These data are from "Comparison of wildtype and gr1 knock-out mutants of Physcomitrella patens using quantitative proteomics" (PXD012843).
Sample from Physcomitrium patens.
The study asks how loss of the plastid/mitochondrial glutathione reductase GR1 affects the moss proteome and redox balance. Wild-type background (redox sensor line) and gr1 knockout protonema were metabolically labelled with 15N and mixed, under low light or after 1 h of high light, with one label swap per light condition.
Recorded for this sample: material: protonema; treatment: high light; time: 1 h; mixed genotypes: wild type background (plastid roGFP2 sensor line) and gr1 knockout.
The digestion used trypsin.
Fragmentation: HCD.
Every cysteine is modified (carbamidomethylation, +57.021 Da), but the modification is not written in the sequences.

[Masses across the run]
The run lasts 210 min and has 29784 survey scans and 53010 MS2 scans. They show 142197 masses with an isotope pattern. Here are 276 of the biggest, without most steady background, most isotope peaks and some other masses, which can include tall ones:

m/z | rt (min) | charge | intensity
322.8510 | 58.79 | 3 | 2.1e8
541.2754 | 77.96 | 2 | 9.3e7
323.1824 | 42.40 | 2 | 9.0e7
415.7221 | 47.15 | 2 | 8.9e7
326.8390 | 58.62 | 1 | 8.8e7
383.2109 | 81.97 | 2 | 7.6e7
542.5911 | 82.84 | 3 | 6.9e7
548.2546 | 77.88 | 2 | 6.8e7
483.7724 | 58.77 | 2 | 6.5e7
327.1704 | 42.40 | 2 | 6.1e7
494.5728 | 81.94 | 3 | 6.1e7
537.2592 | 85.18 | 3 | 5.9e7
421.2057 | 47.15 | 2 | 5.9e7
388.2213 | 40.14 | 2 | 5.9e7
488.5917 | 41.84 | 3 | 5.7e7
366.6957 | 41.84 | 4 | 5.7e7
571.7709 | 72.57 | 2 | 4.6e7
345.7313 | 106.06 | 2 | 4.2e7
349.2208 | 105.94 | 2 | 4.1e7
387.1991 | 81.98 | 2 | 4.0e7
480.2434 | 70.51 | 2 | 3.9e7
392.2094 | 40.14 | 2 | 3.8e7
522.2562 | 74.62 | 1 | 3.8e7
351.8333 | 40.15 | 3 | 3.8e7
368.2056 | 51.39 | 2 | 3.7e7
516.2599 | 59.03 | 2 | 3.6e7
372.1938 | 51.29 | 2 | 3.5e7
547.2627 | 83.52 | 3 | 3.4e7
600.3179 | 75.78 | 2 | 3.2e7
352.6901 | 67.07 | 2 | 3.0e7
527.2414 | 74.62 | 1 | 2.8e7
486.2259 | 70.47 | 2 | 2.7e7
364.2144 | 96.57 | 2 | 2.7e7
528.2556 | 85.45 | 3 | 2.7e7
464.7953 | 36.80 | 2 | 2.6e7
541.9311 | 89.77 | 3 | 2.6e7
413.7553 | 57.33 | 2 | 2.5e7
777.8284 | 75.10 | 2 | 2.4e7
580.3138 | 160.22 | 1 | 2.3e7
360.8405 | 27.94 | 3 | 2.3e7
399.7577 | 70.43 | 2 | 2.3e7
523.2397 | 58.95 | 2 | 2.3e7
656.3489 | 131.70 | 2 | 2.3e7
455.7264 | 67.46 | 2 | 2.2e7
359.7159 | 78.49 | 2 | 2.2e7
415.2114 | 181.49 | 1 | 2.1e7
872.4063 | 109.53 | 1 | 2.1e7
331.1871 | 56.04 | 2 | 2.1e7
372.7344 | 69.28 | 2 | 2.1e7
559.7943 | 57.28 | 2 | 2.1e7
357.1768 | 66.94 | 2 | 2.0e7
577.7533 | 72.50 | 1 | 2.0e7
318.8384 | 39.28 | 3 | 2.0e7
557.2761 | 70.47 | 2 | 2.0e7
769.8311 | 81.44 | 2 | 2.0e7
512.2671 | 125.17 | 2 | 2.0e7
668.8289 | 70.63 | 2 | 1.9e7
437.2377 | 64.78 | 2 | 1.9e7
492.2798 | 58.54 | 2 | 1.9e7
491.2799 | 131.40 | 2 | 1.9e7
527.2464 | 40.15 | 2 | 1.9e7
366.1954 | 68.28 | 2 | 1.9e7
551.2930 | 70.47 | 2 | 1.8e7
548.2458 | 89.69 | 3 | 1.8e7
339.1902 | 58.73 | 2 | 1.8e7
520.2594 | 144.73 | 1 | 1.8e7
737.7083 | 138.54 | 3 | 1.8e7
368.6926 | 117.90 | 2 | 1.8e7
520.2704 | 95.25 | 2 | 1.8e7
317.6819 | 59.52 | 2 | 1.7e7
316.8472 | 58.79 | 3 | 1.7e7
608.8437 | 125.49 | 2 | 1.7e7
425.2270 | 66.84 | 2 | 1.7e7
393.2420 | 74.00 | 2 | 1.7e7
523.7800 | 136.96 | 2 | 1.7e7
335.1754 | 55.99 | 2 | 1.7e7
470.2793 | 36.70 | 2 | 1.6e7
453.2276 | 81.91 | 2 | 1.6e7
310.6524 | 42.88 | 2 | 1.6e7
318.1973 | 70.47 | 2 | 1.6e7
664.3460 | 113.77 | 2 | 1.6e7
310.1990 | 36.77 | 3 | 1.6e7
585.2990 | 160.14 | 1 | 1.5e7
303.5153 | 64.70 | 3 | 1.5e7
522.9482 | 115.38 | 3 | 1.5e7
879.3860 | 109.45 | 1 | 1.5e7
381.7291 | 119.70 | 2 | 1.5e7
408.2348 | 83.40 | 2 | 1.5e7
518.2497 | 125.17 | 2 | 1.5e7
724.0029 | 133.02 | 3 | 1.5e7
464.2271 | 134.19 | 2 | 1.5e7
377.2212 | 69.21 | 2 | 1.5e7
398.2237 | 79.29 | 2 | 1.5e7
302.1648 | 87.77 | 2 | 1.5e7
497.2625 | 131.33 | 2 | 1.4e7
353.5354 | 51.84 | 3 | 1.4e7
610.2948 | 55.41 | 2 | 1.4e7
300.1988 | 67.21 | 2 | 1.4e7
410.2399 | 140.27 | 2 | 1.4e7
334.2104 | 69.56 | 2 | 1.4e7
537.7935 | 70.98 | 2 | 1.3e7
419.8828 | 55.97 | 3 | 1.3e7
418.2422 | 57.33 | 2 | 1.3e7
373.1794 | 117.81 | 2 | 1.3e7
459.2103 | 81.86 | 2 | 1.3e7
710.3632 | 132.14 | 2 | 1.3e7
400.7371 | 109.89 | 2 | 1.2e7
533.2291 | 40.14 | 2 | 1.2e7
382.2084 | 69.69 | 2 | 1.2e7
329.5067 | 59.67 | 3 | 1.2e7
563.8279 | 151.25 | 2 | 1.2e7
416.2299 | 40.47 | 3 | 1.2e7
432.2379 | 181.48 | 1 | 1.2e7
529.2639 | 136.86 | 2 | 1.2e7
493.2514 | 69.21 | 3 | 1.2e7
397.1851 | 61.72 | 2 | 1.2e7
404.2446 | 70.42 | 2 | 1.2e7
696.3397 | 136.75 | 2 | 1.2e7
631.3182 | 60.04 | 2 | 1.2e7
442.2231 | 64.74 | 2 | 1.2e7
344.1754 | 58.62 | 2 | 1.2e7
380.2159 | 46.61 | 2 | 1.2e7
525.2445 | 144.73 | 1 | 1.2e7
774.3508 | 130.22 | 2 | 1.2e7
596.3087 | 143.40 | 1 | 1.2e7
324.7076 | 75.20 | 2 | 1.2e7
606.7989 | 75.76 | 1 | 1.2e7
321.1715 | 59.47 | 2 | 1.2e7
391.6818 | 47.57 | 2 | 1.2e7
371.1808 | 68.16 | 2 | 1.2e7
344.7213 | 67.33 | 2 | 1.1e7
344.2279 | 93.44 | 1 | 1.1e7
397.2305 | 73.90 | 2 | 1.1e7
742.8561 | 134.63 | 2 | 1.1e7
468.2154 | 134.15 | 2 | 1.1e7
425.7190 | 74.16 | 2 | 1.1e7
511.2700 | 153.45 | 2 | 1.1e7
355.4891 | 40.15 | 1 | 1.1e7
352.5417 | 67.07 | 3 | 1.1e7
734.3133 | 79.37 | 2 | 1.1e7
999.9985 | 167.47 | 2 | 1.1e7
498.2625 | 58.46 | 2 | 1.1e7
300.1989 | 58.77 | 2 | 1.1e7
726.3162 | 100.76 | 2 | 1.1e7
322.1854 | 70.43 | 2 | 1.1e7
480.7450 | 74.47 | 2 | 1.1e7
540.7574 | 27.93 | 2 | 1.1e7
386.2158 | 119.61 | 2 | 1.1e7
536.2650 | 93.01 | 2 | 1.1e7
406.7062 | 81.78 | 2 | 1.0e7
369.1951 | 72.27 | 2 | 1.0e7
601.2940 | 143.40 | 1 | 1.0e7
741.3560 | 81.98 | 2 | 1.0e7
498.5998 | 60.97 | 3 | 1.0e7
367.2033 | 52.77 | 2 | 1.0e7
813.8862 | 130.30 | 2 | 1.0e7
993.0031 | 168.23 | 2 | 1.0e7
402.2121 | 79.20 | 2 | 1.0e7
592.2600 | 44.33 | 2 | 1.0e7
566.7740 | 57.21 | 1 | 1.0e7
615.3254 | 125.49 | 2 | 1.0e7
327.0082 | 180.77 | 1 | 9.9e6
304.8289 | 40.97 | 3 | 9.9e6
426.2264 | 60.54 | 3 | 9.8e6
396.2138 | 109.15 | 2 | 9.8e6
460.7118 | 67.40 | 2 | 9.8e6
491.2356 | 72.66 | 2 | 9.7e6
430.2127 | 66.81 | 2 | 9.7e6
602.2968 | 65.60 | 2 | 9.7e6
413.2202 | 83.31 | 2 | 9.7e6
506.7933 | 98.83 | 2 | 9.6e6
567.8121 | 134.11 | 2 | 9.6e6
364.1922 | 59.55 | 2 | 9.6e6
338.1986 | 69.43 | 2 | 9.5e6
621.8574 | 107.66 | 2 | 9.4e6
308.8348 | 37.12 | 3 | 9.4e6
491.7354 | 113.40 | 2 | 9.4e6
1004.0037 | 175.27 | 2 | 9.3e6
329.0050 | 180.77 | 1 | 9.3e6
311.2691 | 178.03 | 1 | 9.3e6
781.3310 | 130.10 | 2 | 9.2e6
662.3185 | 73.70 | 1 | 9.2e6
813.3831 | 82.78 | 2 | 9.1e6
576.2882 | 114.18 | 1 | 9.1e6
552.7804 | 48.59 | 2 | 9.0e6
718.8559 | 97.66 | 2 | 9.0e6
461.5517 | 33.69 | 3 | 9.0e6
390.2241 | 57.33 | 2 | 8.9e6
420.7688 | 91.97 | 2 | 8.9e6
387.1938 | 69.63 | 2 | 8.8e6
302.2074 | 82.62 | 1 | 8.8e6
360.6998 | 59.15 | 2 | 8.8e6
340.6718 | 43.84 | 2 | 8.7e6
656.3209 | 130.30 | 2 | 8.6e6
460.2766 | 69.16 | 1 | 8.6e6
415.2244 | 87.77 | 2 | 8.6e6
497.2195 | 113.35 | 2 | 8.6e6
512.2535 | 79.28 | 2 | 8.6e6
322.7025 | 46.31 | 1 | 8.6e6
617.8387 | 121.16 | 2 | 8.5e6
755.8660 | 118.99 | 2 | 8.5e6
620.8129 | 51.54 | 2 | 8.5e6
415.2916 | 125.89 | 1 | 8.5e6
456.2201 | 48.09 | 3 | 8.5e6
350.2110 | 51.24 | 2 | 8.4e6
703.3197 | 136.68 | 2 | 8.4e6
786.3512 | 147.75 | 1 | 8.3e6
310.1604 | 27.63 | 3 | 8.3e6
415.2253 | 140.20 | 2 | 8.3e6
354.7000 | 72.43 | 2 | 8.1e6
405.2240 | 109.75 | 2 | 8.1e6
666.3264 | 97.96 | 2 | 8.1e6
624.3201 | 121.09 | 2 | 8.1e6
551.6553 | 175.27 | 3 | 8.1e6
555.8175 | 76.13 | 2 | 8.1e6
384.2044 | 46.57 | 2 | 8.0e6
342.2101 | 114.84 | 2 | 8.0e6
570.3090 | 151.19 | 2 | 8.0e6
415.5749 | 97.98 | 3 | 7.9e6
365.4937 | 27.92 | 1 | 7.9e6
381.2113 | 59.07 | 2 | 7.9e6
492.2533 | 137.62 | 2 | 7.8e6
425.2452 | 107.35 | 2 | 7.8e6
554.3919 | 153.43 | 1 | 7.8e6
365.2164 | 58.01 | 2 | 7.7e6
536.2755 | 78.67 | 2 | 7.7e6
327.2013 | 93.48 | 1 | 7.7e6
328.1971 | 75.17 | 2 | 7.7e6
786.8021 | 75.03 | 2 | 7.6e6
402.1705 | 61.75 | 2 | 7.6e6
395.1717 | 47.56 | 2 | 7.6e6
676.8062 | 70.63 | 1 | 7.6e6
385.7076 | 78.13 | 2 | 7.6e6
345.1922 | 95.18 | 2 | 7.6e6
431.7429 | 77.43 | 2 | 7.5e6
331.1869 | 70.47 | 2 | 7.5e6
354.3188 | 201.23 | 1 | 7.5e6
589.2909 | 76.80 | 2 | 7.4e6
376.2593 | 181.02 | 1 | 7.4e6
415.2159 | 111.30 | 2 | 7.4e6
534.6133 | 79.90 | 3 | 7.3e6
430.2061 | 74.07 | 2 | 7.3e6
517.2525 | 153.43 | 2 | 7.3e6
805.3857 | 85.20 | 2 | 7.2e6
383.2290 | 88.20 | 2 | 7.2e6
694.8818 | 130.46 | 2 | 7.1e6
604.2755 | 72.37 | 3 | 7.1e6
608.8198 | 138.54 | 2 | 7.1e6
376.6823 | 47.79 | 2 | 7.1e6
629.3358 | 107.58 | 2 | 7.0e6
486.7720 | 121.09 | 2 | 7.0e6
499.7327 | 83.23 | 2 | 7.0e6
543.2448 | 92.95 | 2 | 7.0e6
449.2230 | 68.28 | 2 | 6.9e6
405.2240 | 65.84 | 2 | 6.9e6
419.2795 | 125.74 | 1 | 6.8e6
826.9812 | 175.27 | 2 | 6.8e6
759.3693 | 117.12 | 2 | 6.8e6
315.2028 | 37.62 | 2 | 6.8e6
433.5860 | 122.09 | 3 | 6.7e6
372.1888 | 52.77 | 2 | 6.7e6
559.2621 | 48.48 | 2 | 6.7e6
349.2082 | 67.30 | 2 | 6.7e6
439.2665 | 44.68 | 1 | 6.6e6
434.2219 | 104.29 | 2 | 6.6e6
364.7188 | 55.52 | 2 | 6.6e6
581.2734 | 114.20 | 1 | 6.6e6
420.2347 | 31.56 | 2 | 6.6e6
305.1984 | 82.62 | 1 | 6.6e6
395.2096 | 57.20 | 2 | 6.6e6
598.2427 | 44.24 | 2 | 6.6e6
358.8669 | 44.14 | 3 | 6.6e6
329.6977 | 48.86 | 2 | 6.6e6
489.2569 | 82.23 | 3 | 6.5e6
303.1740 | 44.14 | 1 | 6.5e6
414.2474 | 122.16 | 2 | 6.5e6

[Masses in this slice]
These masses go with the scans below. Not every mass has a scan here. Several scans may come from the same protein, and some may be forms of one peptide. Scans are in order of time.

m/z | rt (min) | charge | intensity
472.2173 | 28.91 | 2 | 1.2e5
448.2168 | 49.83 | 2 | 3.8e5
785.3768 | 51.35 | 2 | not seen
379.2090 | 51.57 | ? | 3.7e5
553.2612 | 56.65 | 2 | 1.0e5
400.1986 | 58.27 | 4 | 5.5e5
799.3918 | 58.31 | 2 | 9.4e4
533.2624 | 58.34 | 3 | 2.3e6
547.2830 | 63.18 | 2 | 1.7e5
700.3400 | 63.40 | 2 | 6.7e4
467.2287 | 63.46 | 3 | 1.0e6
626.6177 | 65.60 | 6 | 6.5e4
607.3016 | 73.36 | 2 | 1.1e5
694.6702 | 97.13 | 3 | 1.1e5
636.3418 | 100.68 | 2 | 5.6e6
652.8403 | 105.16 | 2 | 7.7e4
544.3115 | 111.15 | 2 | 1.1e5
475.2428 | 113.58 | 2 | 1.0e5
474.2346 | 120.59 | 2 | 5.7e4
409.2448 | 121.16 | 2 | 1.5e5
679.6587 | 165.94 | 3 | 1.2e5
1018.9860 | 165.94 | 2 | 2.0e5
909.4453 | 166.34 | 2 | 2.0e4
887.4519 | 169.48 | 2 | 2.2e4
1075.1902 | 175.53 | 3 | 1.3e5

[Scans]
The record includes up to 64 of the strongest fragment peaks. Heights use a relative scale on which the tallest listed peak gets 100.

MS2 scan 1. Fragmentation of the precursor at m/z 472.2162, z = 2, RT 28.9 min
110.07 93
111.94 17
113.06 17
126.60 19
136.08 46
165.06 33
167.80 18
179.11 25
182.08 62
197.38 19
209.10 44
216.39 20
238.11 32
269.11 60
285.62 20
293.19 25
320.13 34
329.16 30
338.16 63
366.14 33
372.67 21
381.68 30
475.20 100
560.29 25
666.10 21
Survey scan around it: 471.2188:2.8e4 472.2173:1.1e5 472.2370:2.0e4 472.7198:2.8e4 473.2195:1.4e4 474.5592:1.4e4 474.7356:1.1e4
Candidate: HAEHISSY
Match probability: 95%
Could also be: none
Source protein: a variant or close relative of glutamine synthetase (LOC112273274, A0A2K1IW52)
What each peak is: 182.08 [y1 +Y]; 269.11 [y2 +S]; 209.10 [b2 +HA]; 475.20 [b4 +EH]; 238.11 [b4^2]; 338.16 [b6^2 +IS]; 381.68 [b7^2 +S]; 320.13 [b3-18]; 329.16 [b6-18^2]; 372.67 [b7-18^2]; 110.07 [immonium H]; 136.08 [immonium Y]

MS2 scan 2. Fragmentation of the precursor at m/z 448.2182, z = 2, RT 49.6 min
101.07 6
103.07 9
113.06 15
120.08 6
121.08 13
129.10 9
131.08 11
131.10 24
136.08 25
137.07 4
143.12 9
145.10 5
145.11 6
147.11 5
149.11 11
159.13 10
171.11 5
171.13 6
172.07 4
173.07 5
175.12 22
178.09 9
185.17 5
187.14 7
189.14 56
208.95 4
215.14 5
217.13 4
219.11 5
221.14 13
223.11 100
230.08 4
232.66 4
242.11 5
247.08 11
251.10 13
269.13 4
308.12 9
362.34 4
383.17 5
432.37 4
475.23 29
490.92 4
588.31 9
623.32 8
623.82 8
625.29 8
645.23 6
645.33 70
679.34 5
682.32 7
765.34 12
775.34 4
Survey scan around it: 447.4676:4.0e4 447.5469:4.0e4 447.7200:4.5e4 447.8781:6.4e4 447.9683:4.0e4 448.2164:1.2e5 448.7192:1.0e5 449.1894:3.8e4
Candidate: SYGLGNER
Match probability: 95%
Could also be: none
Source protein: glutamine synthetase (LOC112273274, A0A2K1IW52)
What each peak is: 175.12 [y1 +R]; 475.23 [y4 +GNE]; 588.31 [y5 +L]; 645.33 [y6 +G]; 251.10 [b2 +SY]; 308.12 [b3 +G]; 223.11 [a2]; 143.12 [int GL-28]; 171.11 [int GL]; 172.07 [int GN]; 136.08 [immonium Y]

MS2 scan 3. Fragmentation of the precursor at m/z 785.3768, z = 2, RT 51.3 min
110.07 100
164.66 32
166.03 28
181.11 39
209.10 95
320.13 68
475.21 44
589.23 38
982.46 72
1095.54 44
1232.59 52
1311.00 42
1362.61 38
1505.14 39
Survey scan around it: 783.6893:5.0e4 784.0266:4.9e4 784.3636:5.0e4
Candidate: HAEHISSYGLGNER
Match probability: 90%
Could also be: none
Source protein: a variant or close relative of glutamine synthetase (LOC112273274, A0A2K1IW52)
What each peak is: 982.46 [y9]; 1232.59 [y11 +HI]; 209.10 [b2 +HA]; 475.21 [b4 +EH]; 1095.54 [b10]; 320.13 [b3-18]; 181.11 [a2]; 110.07 [immonium H]

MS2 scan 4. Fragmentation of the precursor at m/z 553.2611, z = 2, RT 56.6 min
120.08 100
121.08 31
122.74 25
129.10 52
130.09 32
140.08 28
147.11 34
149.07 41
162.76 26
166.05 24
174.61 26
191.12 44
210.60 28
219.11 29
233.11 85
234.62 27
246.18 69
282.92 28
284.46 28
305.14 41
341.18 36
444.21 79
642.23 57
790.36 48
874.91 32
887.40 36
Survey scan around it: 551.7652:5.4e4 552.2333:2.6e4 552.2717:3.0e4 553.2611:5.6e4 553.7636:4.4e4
Candidate: FAPGNEEDVK
Match probability: 85%
Could also be: another sequence or form (15%)
Source protein: sterol 14alpha-demethylase (LOC112285583, A0A2K1K7D4)
What each peak is: 147.11 [y1 +K]; 246.18 [y2 +V]; 790.36 [y7]; 887.40 [y8 +P]; 444.21 [y8^2]; 219.11 [b2 +FA]; 129.10 [y1-18]; 130.09 [y1-17]; 191.12 [a2]; 120.08 [immonium F]

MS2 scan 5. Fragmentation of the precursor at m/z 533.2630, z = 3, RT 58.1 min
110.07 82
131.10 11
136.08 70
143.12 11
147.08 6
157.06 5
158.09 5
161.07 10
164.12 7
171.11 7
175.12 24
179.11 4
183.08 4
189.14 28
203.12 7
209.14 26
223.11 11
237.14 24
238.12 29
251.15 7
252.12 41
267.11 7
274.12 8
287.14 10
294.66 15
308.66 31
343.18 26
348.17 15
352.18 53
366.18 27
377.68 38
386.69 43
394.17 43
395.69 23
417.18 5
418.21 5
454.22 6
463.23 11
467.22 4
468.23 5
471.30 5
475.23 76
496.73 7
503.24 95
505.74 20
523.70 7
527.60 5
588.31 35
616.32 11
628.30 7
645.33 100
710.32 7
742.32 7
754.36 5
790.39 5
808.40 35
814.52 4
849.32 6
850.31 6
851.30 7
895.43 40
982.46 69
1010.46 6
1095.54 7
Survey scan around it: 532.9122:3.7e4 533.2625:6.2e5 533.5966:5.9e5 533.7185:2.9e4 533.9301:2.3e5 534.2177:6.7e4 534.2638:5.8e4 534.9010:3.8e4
Against scan 2, this peptide measures about 702.35 Da heavier. Recurring here: scan 2's y1, y4, y5 and y6. Moved by the same mass: that scan's b3 to 1010.46 (b9 here).
Candidate: HVEHISSYGLGNER
Match probability: 99%
Could also be: none
Source protein: glutamine synthetase (LOC112273274, A0A2K1IW52)
What each peak is: 175.12 [y1 +R]; 418.21 [y3 +NE]; 475.23 [y4 +G]; 588.31 [y5 +L]; 294.66 [y5^2]; 645.33 [y6 +G]; 808.40 [y7 +Y]; 895.43 [y8 +S]; 982.46 [y9 +S]; 1095.54 [y10 +I]; 237.14 [b2 +HV]; 366.18 [b3 +E]; 503.24 [b4 +H]; 252.12 [b4^2]; 616.32 [b5 +I]; 308.66 [b5^2]; 352.18 [b6^2 +S]; 790.39 [b7 +S]; 395.69 [b7^2]; 1010.46 [b9 +YG]; 505.74 [b9^2]; 158.09 [y1-17]; 287.14 [y2-17]; 628.30 [y6-17]; 348.17 [b3-18]; 343.18 [b6-18^2]; 386.69 [b7-18^2]; 468.23 [b8-18^2]; 496.73 [b9-18^2]; 209.14 [a2]; 527.60 [precursor-17^3]; 143.12 [int GL-28]; 171.11 [int GL]; 251.15 [int HI]; 267.11 [int EH]; 467.22 [int EHIS]; 110.07 [immonium H]; 136.08 [immonium Y]

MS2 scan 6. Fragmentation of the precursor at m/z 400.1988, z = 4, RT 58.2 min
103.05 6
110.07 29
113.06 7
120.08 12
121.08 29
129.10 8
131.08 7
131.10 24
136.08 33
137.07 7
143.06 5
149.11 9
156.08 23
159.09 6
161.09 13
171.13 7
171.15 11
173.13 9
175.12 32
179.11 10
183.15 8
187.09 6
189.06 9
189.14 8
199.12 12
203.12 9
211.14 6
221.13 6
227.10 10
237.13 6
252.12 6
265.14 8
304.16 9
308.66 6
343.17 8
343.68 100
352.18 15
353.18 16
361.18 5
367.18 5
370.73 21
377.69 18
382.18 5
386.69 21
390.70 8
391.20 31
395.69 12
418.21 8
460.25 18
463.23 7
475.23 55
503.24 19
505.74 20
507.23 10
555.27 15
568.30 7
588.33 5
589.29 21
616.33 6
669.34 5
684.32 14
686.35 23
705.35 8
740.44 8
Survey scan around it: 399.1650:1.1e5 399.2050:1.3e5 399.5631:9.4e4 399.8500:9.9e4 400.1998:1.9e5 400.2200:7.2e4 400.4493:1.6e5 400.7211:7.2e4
The same neutral mass as scan 5, at another charge and at about the same time. Shared peaks include scan 5's b5, b5^2, b6^2, b7^2, b9^2, y1, y3 and y4.
Candidate: HVEHISSYGLGNER
Match probability: 99%
Could also be: none
Source protein: glutamine synthetase (LOC112273274, A0A2K1IW52)
What each peak is: 175.12 [y1 +R]; 304.16 [y2 +E]; 418.21 [y3 +N]; 475.23 [y4 +G]; 237.13 [b2 +HV]; 503.24 [b4 +EH]; 252.12 [b4^2]; 616.33 [b5 +I]; 308.66 [b5^2]; 352.18 [b6^2 +S]; 395.69 [b7^2 +S]; 505.74 [b9^2 +YG]; 343.17 [b6-18^2]; 386.69 [b7-18^2]; 588.33 [a5]; 391.20 [int YGLG]; 110.07 [immonium H]; 136.08 [immonium Y]

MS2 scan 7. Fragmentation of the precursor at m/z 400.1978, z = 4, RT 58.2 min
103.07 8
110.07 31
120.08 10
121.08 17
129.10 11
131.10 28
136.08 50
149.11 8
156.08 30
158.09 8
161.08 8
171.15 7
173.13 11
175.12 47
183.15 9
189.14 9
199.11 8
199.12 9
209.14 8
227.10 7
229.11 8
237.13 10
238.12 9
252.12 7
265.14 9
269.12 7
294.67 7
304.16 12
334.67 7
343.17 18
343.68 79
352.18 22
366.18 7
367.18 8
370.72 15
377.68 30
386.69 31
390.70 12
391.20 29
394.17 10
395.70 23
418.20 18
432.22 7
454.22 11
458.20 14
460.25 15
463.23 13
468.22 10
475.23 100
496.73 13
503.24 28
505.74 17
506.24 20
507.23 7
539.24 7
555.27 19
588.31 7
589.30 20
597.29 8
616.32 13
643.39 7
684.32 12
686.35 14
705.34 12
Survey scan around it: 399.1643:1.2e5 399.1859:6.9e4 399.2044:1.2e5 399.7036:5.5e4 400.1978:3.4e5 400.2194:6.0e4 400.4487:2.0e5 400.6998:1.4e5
The same precursor as scan 6 and at about the same time. Shared peaks include scan 6's b5, b6^2, b7^2, b9^2, y1, y2, y3 and y4.
Candidate: HVEHISSYGLGNER
Match probability: 99%
Could also be: none
Source protein: glutamine synthetase (LOC112273274, A0A2K1IW52)
What each peak is: 175.12 [y1 +R]; 304.16 [y2 +E]; 418.20 [y3 +N]; 475.23 [y4 +G]; 238.12 [y4^2]; 588.31 [y5 +L]; 237.13 [b2 +HV]; 366.18 [b3 +E]; 503.24 [b4 +H]; 252.12 [b4^2]; 616.32 [b5 +I]; 352.18 [b6^2 +S]; 395.70 [b7^2 +S]; 505.74 [b9^2 +YG]; 432.22 [b12^3 +LGN]; 158.09 [y1-17]; 458.20 [y4-17]; 229.11 [y4-18^2]; 343.17 [b6-18^2]; 386.69 [b7-18^2]; 468.22 [b8-18^2]; 496.73 [b9-18^2]; 209.14 [a2]; 391.20 [int YGLG]; 110.07 [immonium H]; 136.08 [immonium Y]; 506.24 [b9^2 M+1]

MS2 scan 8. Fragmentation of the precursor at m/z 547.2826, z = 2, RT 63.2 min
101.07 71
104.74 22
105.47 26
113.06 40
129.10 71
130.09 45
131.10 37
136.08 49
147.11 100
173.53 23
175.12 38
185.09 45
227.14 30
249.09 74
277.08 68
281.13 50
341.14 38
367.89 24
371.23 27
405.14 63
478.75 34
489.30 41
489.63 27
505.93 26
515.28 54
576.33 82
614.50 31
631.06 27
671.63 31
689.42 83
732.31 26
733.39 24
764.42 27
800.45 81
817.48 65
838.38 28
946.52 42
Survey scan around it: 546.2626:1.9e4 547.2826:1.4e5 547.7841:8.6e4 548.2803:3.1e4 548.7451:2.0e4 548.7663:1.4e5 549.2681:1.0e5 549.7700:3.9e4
Candidate: M(ox)EQLSTQLK
Match probability: 99%
Could also be: none
Source protein: Endoplasmic reticulum transmembrane protein (LOC112293711, A9RAV0)
What each peak is: 147.11 [y1 +K]; 489.30 [y4 +TQL]; 576.33 [y5 +S]; 689.42 [y6 +L]; 817.48 [y7 +Q]; 946.52 [y8 +E]; 277.08 [b2 +M(ox)E]; 405.14 [b3 +Q]; 129.10 [y1-18]; 130.09 [y1-17]; 371.23 [y3-17]; 800.45 [y7-17]; 341.14 [b3-64]; 249.09 [a2]; 515.28 [precursor-64^2]; 101.07 [immonium Q]

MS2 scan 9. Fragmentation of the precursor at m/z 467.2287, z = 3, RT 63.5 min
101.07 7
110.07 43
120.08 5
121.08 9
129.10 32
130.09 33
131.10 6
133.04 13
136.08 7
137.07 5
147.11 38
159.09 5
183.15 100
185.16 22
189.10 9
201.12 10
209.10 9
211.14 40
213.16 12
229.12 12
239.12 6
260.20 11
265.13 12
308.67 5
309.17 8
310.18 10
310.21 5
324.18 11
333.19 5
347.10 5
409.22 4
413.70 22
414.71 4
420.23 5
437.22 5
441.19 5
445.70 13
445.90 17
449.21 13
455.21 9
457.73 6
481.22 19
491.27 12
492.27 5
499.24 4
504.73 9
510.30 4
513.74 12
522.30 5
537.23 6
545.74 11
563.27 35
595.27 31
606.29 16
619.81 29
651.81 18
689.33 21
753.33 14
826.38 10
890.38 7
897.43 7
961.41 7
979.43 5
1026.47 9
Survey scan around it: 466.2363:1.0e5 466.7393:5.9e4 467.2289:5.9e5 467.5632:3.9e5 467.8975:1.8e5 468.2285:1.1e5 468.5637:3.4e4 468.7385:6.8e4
Candidate: PLVEAHM(ox)DACIK
Match probability: 99%
Could also be: none
Source protein: glutamine synthetase (LOC112273274, A0A2K1IW52)
What each peak is: 147.11 [y1 +K]; 260.20 [y2 +I]; 420.23 [y3 +C]; 491.27 [y4 +A]; 606.29 [y5 +D]; 753.33 [y6 +M(ox)]; 890.38 [y7 +H]; 445.70 [y7^2]; 961.41 [y8 +A]; 481.22 [y8^2]; 545.74 [y9^2 +E]; 595.27 [y10^2 +V]; 651.81 [y11^2 +L]; 211.14 [b2 +PL]; 310.21 [b3 +V]; 510.30 [b5 +EA]; 324.18 [b6^2 +H]; 455.21 [b8^2 +M(ox)D]; 129.10 [y1-18]; 130.09 [y1-17]; 689.33 [y6-64]; 826.38 [y7-64]; 413.70 [y7-64^2]; 897.43 [y8-64]; 449.21 [y8-64^2]; 1026.47 [y9-64]; 513.74 [y9-64^2]; 537.23 [y9-17^2]; 563.27 [y10-64^2]; 619.81 [y11-64^2]; 183.15 [a2]; 445.90 [precursor-64^3]; 185.16 [int LV-28]; 201.12 [int VE-28]; 209.10 [int AH]; 213.16 [int LV]; 229.12 [int VE]; 347.10 [int DAC]; 437.22 [int VEAH]; 110.07 [immonium H]; 133.04 [immonium C(cam)]

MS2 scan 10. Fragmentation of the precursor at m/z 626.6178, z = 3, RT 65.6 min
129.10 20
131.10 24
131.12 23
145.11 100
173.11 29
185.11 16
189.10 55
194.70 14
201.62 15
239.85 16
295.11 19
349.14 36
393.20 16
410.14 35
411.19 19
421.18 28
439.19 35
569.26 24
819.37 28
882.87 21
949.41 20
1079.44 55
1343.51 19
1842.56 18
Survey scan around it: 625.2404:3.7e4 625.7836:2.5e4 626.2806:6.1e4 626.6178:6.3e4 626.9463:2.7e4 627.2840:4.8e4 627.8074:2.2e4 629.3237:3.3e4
Candidate: none found

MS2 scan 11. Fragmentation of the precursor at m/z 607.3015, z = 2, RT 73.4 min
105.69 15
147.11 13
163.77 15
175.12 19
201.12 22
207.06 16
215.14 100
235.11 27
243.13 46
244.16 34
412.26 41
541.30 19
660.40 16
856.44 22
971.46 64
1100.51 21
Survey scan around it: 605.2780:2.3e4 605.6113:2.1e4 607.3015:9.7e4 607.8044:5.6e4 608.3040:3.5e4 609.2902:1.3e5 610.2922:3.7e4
Candidate: LEDSDIEPAPK
Match probability: 99%
Could also be: none
Source protein: a variant or close relative of Importin N-terminal domain-containing protein (LOC112292453, A0A7I4B0E6)
What each peak is: 147.11 [y1 +K]; 244.16 [y2 +P]; 412.26 [y4 +PA]; 541.30 [y5 +E]; 856.44 [y8 +SDI]; 971.46 [y9 +D]; 1100.51 [y10 +E]; 243.13 [b2 +LE]; 215.14 [a2]

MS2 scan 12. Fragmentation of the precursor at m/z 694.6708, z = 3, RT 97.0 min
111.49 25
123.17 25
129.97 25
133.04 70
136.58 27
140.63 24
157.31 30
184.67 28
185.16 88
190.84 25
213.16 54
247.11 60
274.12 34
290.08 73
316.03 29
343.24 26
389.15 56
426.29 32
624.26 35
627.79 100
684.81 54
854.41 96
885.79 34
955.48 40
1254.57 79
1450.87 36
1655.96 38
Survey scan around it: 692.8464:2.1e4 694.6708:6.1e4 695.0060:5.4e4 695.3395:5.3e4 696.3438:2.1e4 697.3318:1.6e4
Candidate: VLCEVLNPDSTPHETNTR
Match probability: 90%
Could also be: none
Source protein: glutamine synthetase (LOC112273274, A0A2K1IW52)
What each peak is: 854.41 [y7]; 1254.57 [y11]; 627.79 [y11^2]; 684.81 [y12^2 +N]; 213.16 [b2 +VL]; 185.16 [a2]; 274.12 [int LC]; 290.08 [int CE]; 389.15 [int CEV]; 133.04 [immonium C(cam)]

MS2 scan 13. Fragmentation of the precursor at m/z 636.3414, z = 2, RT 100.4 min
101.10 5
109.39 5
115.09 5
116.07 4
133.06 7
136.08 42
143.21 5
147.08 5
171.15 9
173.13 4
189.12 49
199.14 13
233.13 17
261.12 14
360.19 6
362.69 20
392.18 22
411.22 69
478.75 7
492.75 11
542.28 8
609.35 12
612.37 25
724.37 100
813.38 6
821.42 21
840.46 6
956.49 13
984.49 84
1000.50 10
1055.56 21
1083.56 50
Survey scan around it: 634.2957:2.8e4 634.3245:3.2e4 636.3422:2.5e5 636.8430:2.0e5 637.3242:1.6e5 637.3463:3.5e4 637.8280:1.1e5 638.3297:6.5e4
Candidate: RPAANVDPYVVA
Match probability: 80%
Could also be: another sequence or form (20%)
Source protein: glutamine synthetase (LOC112273274, A0A2K1IW52), if the peptide is right
What each peak is: 189.12 [y2 +VA]; 609.35 [b6]; 724.37 [b7 +D]; 362.69 [b7^2]; 821.42 [b8 +P]; 411.22 [b8^2]; 984.49 [b9 +Y]; 492.75 [b9^2]; 1083.56 [b10 +V]; 542.28 [b10^2]; 1000.50 [y10-18]; 956.49 [a9]; 1055.56 [a10]; 171.15 [int VV-28]; 199.14 [int VV]; 233.13 [int PY-28]; 261.12 [int PY]; 360.19 [int PYV]; 136.08 [immonium Y]

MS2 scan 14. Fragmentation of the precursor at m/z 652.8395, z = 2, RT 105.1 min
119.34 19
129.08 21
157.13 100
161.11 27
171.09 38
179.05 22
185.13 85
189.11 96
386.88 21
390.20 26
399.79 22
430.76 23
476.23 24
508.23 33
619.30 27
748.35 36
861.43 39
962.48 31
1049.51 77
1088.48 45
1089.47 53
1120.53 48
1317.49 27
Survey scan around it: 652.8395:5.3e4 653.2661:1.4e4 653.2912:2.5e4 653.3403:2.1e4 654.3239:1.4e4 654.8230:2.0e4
Candidate: ALASTLESDEIR
Match probability: 99%
Could also be: none
Source protein: non-specific serine/threonine protein kinase (LOC112292599, A9SIW9)
What each peak is: 619.30 [y5]; 748.35 [y6 +E]; 861.43 [y7 +L]; 962.48 [y8 +T]; 1049.51 [y9 +S]; 1120.53 [y10 +A]; 185.13 [b2 +AL]; 157.13 [a2]

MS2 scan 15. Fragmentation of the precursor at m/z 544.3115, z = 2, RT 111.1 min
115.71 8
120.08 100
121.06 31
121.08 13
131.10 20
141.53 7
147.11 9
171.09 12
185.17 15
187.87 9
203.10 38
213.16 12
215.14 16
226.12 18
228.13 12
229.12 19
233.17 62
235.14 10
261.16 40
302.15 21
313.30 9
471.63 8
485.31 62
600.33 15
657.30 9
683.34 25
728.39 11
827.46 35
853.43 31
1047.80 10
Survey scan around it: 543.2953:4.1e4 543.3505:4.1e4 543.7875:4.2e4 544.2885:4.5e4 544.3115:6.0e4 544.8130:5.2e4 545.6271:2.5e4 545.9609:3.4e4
Candidate: FLVQDPQIK
Match probability: 99%
Could also be: none
Source protein: Uncharacterized protein (LOC112295496, A0A2K1J227)
What each peak is: 147.11 [y1 +K]; 485.31 [y4 +PQI]; 600.33 [y5 +D]; 728.39 [y6 +Q]; 827.46 [y7 +V]; 261.16 [b2 +FL]; 683.34 [b6-17]; 233.17 [a2]; 185.17 [int LV-28]; 213.16 [int LV]; 226.12 [int PQ]; 228.13 [int VQ]; 120.08 [immonium F]

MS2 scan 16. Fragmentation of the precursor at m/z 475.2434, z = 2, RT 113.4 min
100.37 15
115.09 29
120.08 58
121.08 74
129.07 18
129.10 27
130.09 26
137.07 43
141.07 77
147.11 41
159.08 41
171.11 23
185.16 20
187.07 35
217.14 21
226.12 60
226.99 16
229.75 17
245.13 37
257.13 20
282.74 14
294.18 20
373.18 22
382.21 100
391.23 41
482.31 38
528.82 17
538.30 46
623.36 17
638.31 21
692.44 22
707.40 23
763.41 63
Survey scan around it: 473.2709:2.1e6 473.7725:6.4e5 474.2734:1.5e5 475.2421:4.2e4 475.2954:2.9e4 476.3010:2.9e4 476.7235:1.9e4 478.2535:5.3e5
Candidate: ADPQFPFK
Match probability: 99%
Could also be: none
Source protein: Uncharacterized protein (LOC112288816, A0A2K1JT76)
What each peak is: 147.11 [y1 +K]; 294.18 [y2 +F]; 391.23 [y3 +P]; 538.30 [y4 +F]; 763.41 [y6 +PQ]; 382.21 [y6^2]; 187.07 [b2 +AD]; 129.10 [y1-18]; 130.09 [y1-17]; 159.08 [a2]; 217.14 [int FP-28]; 226.12 [int PQ]; 245.13 [int FP]; 373.18 [int PQF]; 120.08 [immonium F]

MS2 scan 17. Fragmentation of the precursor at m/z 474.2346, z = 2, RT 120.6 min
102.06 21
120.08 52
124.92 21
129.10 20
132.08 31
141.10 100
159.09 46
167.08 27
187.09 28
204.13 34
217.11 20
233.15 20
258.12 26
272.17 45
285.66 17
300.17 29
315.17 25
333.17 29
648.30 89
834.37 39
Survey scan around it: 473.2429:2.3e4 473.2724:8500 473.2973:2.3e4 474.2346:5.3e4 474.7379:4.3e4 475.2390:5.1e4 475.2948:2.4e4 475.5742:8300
Candidate: LWWEEGK
Match probability: 95%
Could also be: none
Source protein: Large ribosomal subunit protein bL28c (LOC112283500, A9SGN8)
What each peak is: 204.13 [y2 +GK]; 333.17 [y3 +E]; 648.30 [y5 +WE]; 834.37 [y6 +W]; 300.17 [b2 +LW]; 129.10 [y1-18]; 315.17 [y3-18]; 272.17 [a2]; 102.06 [immonium E]; 159.09 [immonium W]

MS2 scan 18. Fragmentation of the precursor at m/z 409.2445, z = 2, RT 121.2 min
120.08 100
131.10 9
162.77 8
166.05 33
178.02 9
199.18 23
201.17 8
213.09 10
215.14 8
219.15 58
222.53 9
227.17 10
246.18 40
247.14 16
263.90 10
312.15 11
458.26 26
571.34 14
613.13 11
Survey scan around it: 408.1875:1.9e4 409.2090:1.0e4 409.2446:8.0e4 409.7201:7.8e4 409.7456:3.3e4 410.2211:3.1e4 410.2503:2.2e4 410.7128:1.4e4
Candidate: FVLPDVK
Match probability: 95%
Could also be: none
Source protein: Phosphoribosylaminoimidazole-succinocarboxamide synthase, chloroplastic (LOC112276171, A0A2K1IIP9)
What each peak is: 246.18 [y2 +VK]; 458.26 [y4 +PD]; 571.34 [y5 +L]; 247.14 [b2 +FV]; 219.15 [a2]; 213.09 [int PD]; 312.15 [int PDV]; 120.08 [immonium F]

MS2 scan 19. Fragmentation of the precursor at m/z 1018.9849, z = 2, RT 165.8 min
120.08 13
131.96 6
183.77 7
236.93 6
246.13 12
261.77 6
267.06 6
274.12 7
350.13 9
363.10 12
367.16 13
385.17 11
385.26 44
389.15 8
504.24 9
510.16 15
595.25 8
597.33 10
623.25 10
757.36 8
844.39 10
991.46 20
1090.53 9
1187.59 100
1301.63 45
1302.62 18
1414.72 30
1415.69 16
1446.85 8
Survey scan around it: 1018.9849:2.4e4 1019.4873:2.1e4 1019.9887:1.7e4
Candidate: FSDCILNPVFSCPDPIR
Match probability: 99%
Could also be: none
Source protein: a variant or close relative of glutamine synthetase (LOC112273274, A0A2K1IW52)
What each peak is: 385.26 [y3 +PIR]; 597.33 [y5 +PD]; 757.36 [y6 +C]; 844.39 [y7 +S]; 991.46 [y8 +F]; 1090.53 [y9 +V]; 1187.59 [y10 +P]; 1301.63 [y11 +N]; 1414.72 [y12 +L]; 350.13 [b3 +FSD]; 510.16 [b4 +C]; 623.25 [b5 +I]; 595.25 [a5]; 246.13 [int CI-28]; 274.12 [int CI]; 363.10 [int SDC]; 389.15 [int DCI]; 120.08 [immonium F]

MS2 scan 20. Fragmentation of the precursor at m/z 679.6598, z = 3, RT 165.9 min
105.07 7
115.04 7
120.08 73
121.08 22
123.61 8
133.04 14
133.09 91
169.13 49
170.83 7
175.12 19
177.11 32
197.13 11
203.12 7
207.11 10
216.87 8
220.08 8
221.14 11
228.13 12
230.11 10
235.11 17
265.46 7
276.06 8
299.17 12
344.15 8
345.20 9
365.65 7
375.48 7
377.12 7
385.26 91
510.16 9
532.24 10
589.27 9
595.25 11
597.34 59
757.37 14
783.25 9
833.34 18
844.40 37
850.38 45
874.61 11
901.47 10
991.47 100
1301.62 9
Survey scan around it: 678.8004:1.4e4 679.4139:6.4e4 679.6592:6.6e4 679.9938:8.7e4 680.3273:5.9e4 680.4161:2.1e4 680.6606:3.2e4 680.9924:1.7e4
Same neutral mass as scan 19, at another charge and at about the same time. Recurring here: scan 19's b4, y3, y5, y6, y7, y8 and y11.
Candidate: FSDCILNPVFSCPDPIR
Match probability: 99%
Could also be: none
Source protein: a variant or close relative of glutamine synthetase (LOC112273274, A0A2K1IW52)
What each peak is: 175.12 [y1 +R]; 385.26 [y3 +PI]; 597.34 [y5 +PD]; 299.17 [y5^2]; 757.37 [y6 +C]; 844.40 [y7 +S]; 991.47 [y8 +F]; 1301.62 [y11 +NPV]; 235.11 [b2 +FS]; 510.16 [b4 +DC]; 850.38 [b7 +ILN]; 833.34 [b7-17]; 207.11 [a2]; 169.13 [int PV-28]; 197.13 [int PV]; 228.13 [int LN]; 276.06 [int DC]; 120.08 [immonium F]; 133.04 [immonium C(cam)]

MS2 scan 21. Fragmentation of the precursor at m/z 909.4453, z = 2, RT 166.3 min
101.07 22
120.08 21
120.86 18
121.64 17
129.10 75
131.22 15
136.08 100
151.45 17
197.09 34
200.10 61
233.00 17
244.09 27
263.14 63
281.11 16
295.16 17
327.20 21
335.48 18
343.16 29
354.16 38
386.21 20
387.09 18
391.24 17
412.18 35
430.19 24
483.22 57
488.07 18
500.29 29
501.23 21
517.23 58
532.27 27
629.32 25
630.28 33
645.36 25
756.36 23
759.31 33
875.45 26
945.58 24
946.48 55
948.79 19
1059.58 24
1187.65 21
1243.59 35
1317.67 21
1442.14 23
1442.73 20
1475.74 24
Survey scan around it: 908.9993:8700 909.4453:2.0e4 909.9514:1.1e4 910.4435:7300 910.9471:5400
Candidate: (ac)-TAQSAEELATELEQQK
Match probability: 99%
Could also be: none
Source protein: NAC-A/B domain-containing protein (LOC112276184, A0A2K1IJI9)
What each peak is: 532.27 [y4]; 645.36 [y5 +L]; 875.45 [y7 +TE]; 946.48 [y8 +A]; 1059.58 [y9 +L]; 1317.67 [y11 +EE]; 1475.74 [y13 +SA]; 343.16 [b3 +(ac)-TAQ]; 430.19 [b4 +S]; 501.23 [b5 +A]; 630.28 [b6 +E]; 759.31 [b7 +E]; 129.10 [y1-18]; 386.21 [y3-17]; 197.09 [b2-18]; 412.18 [b4-18]; 483.22 [b5-18]; 101.07 [immonium Q]

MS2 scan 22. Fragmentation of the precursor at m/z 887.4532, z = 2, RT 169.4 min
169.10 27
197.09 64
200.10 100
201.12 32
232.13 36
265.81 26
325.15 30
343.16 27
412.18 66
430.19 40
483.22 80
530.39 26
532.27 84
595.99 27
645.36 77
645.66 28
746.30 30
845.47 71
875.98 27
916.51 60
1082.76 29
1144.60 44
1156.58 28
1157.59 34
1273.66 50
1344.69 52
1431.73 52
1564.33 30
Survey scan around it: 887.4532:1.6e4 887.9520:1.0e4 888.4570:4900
Candidate: (ac)-TAQSAEDLATVLEQQK
Match probability: 90%
Could also be: none
Source protein: a variant or close relative of NAC-A/B domain-containing protein (LOC112276184, A0A2K1IJI9)
What each peak is: 532.27 [y4]; 645.36 [y5 +L]; 845.47 [y7 +TV]; 916.51 [y8 +A]; 1273.66 [y11 +EDL]; 1344.69 [y12 +A]; 1431.73 [y13 +S]; 343.16 [b3 +(ac)-TAQ]; 430.19 [b4 +S]; 197.09 [b2-18]; 325.15 [b3-18]; 412.18 [b4-18]; 483.22 [b5-18]; 200.10 [int AQ]; 201.12 [int TV]

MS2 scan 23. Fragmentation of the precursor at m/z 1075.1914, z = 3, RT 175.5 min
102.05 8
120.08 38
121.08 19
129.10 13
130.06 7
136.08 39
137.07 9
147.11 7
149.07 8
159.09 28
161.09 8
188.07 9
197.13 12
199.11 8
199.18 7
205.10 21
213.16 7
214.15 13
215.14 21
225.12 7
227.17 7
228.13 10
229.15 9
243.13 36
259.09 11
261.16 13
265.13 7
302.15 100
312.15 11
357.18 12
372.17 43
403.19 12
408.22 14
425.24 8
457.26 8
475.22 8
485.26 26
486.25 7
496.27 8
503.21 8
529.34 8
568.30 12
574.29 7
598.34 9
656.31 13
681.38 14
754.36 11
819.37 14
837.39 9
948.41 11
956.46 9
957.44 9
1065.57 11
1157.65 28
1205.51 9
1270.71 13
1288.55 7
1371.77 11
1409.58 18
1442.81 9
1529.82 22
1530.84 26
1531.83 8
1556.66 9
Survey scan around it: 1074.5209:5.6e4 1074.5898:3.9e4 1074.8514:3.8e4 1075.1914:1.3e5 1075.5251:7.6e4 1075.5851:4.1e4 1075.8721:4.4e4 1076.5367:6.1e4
Candidate: IEELLTPDVLAEETLFGFEQEYTM(ox)FNK isolated at M+1
Match probability: 99%
Could also be: none
Source protein: glutamine synthetase (LOC112273274, A0A2K1IW52)
What each peak is: 147.11 [y1 +K]; 261.16 [y2 +N]; 408.22 [y3 +F]; 656.31 [y5 +TM(ox)]; 819.37 [y6 +Y]; 948.41 [y7 +E]; 1205.51 [y9 +EQ]; 1409.58 [y11 +GF]; 1556.66 [y12 +F]; 243.13 [b2 +IE]; 372.17 [b3 +E]; 485.26 [b4 +L]; 598.34 [b5 +L]; 129.10 [y1-18]; 225.12 [b2-18]; 681.38 [b6-18]; 215.14 [a2]; 457.26 [a4]; 312.15 [int PDV]; 425.24 [int PDVL]; 496.27 [int PDVLA]; 102.05 [immonium E]; 120.08 [immonium F]; 136.08 [immonium Y]

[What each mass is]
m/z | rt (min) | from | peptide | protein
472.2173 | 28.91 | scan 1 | HAEHISSY | a variant or close relative of glutamine synthetase (A0A2K1IW52)
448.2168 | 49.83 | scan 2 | SYGLGNER | glutamine synthetase (A0A2K1IW52)
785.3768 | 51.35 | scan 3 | HAEHISSYGLGNER | a variant or close relative of glutamine synthetase (A0A2K1IW52)
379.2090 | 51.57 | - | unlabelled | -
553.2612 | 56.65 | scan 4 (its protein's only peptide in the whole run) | FAPGNEEDVK | sterol 14alpha-demethylase (A0A2K1K7D4) (rests on one peptide)
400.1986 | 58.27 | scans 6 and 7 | HVEHISSYGLGNER | glutamine synthetase (A0A2K1IW52)
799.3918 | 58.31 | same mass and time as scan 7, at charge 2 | HVEHISSYGLGNER | glutamine synthetase (A0A2K1IW52)
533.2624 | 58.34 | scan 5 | HVEHISSYGLGNER | glutamine synthetase (A0A2K1IW52)
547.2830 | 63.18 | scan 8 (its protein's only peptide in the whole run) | M(ox)EQLSTQLK | Endoplasmic reticulum transmembrane protein (A9RAV0) (rests on one peptide)
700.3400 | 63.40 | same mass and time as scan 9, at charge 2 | PLVEAHM(ox)DACIK | glutamine synthetase (A0A2K1IW52)
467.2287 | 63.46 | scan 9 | PLVEAHM(ox)DACIK | glutamine synthetase (A0A2K1IW52)
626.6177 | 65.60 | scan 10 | unlabelled | -
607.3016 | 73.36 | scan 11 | LEDSDIEPAPK | a variant or close relative of Importin N-terminal domain-containing protein (A0A7I4B0E6)
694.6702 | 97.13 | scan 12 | VLCEVLNPDSTPHETNTR | glutamine synthetase (A0A2K1IW52)
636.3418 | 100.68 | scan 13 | RPAANVDPYVVA (uncertain) | glutamine synthetase (A0A2K1IW52), if the peptide is right
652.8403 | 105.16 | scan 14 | ALASTLESDEIR | non-specific serine/threonine protein kinase (A9SIW9)
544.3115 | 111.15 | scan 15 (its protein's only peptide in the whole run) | FLVQDPQIK | Uncharacterized protein (A0A2K1J227) (rests on one peptide)
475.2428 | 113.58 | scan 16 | ADPQFPFK | Uncharacterized protein (A0A2K1JT76)
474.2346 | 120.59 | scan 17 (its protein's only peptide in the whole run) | LWWEEGK | Large ribosomal subunit protein bL28c (A9SGN8) (rests on one peptide)
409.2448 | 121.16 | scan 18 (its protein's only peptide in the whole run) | FVLPDVK | Phosphoribosylaminoimidazole-succinocarboxamide synthase, chloroplastic (A0A2K1IIP9) (rests on one peptide)
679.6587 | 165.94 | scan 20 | FSDCILNPVFSCPDPIR | a variant or close relative of glutamine synthetase (A0A2K1IW52)
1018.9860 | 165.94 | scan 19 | FSDCILNPVFSCPDPIR | a variant or close relative of glutamine synthetase (A0A2K1IW52)
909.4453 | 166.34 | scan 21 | (ac)-TAQSAEELATELEQQK | NAC-A/B domain-containing protein (A0A2K1IJI9)
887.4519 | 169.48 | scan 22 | (ac)-TAQSAEDLATVLEQQK | a variant or close relative of NAC-A/B domain-containing protein (A0A2K1IJI9)
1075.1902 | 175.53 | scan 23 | IEELLTPDVLAEETLFGFEQEYTM(ox)FNK isolated at M+1 | glutamine synthetase (A0A2K1IW52)

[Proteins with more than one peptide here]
- Scans 1, 2, 3, 5, 6, 7, 9, 12, 19, 20 and 23: 8 peptides of glutamine synthetase (LOC112273274, A0A2K1IW52) or of its close relatives. Scan 13 may belong here too.
- Scans 21 and 22: 2 peptides of NAC-A/B domain-containing protein (LOC112276184, A0A2K1IJI9) or of its close relatives.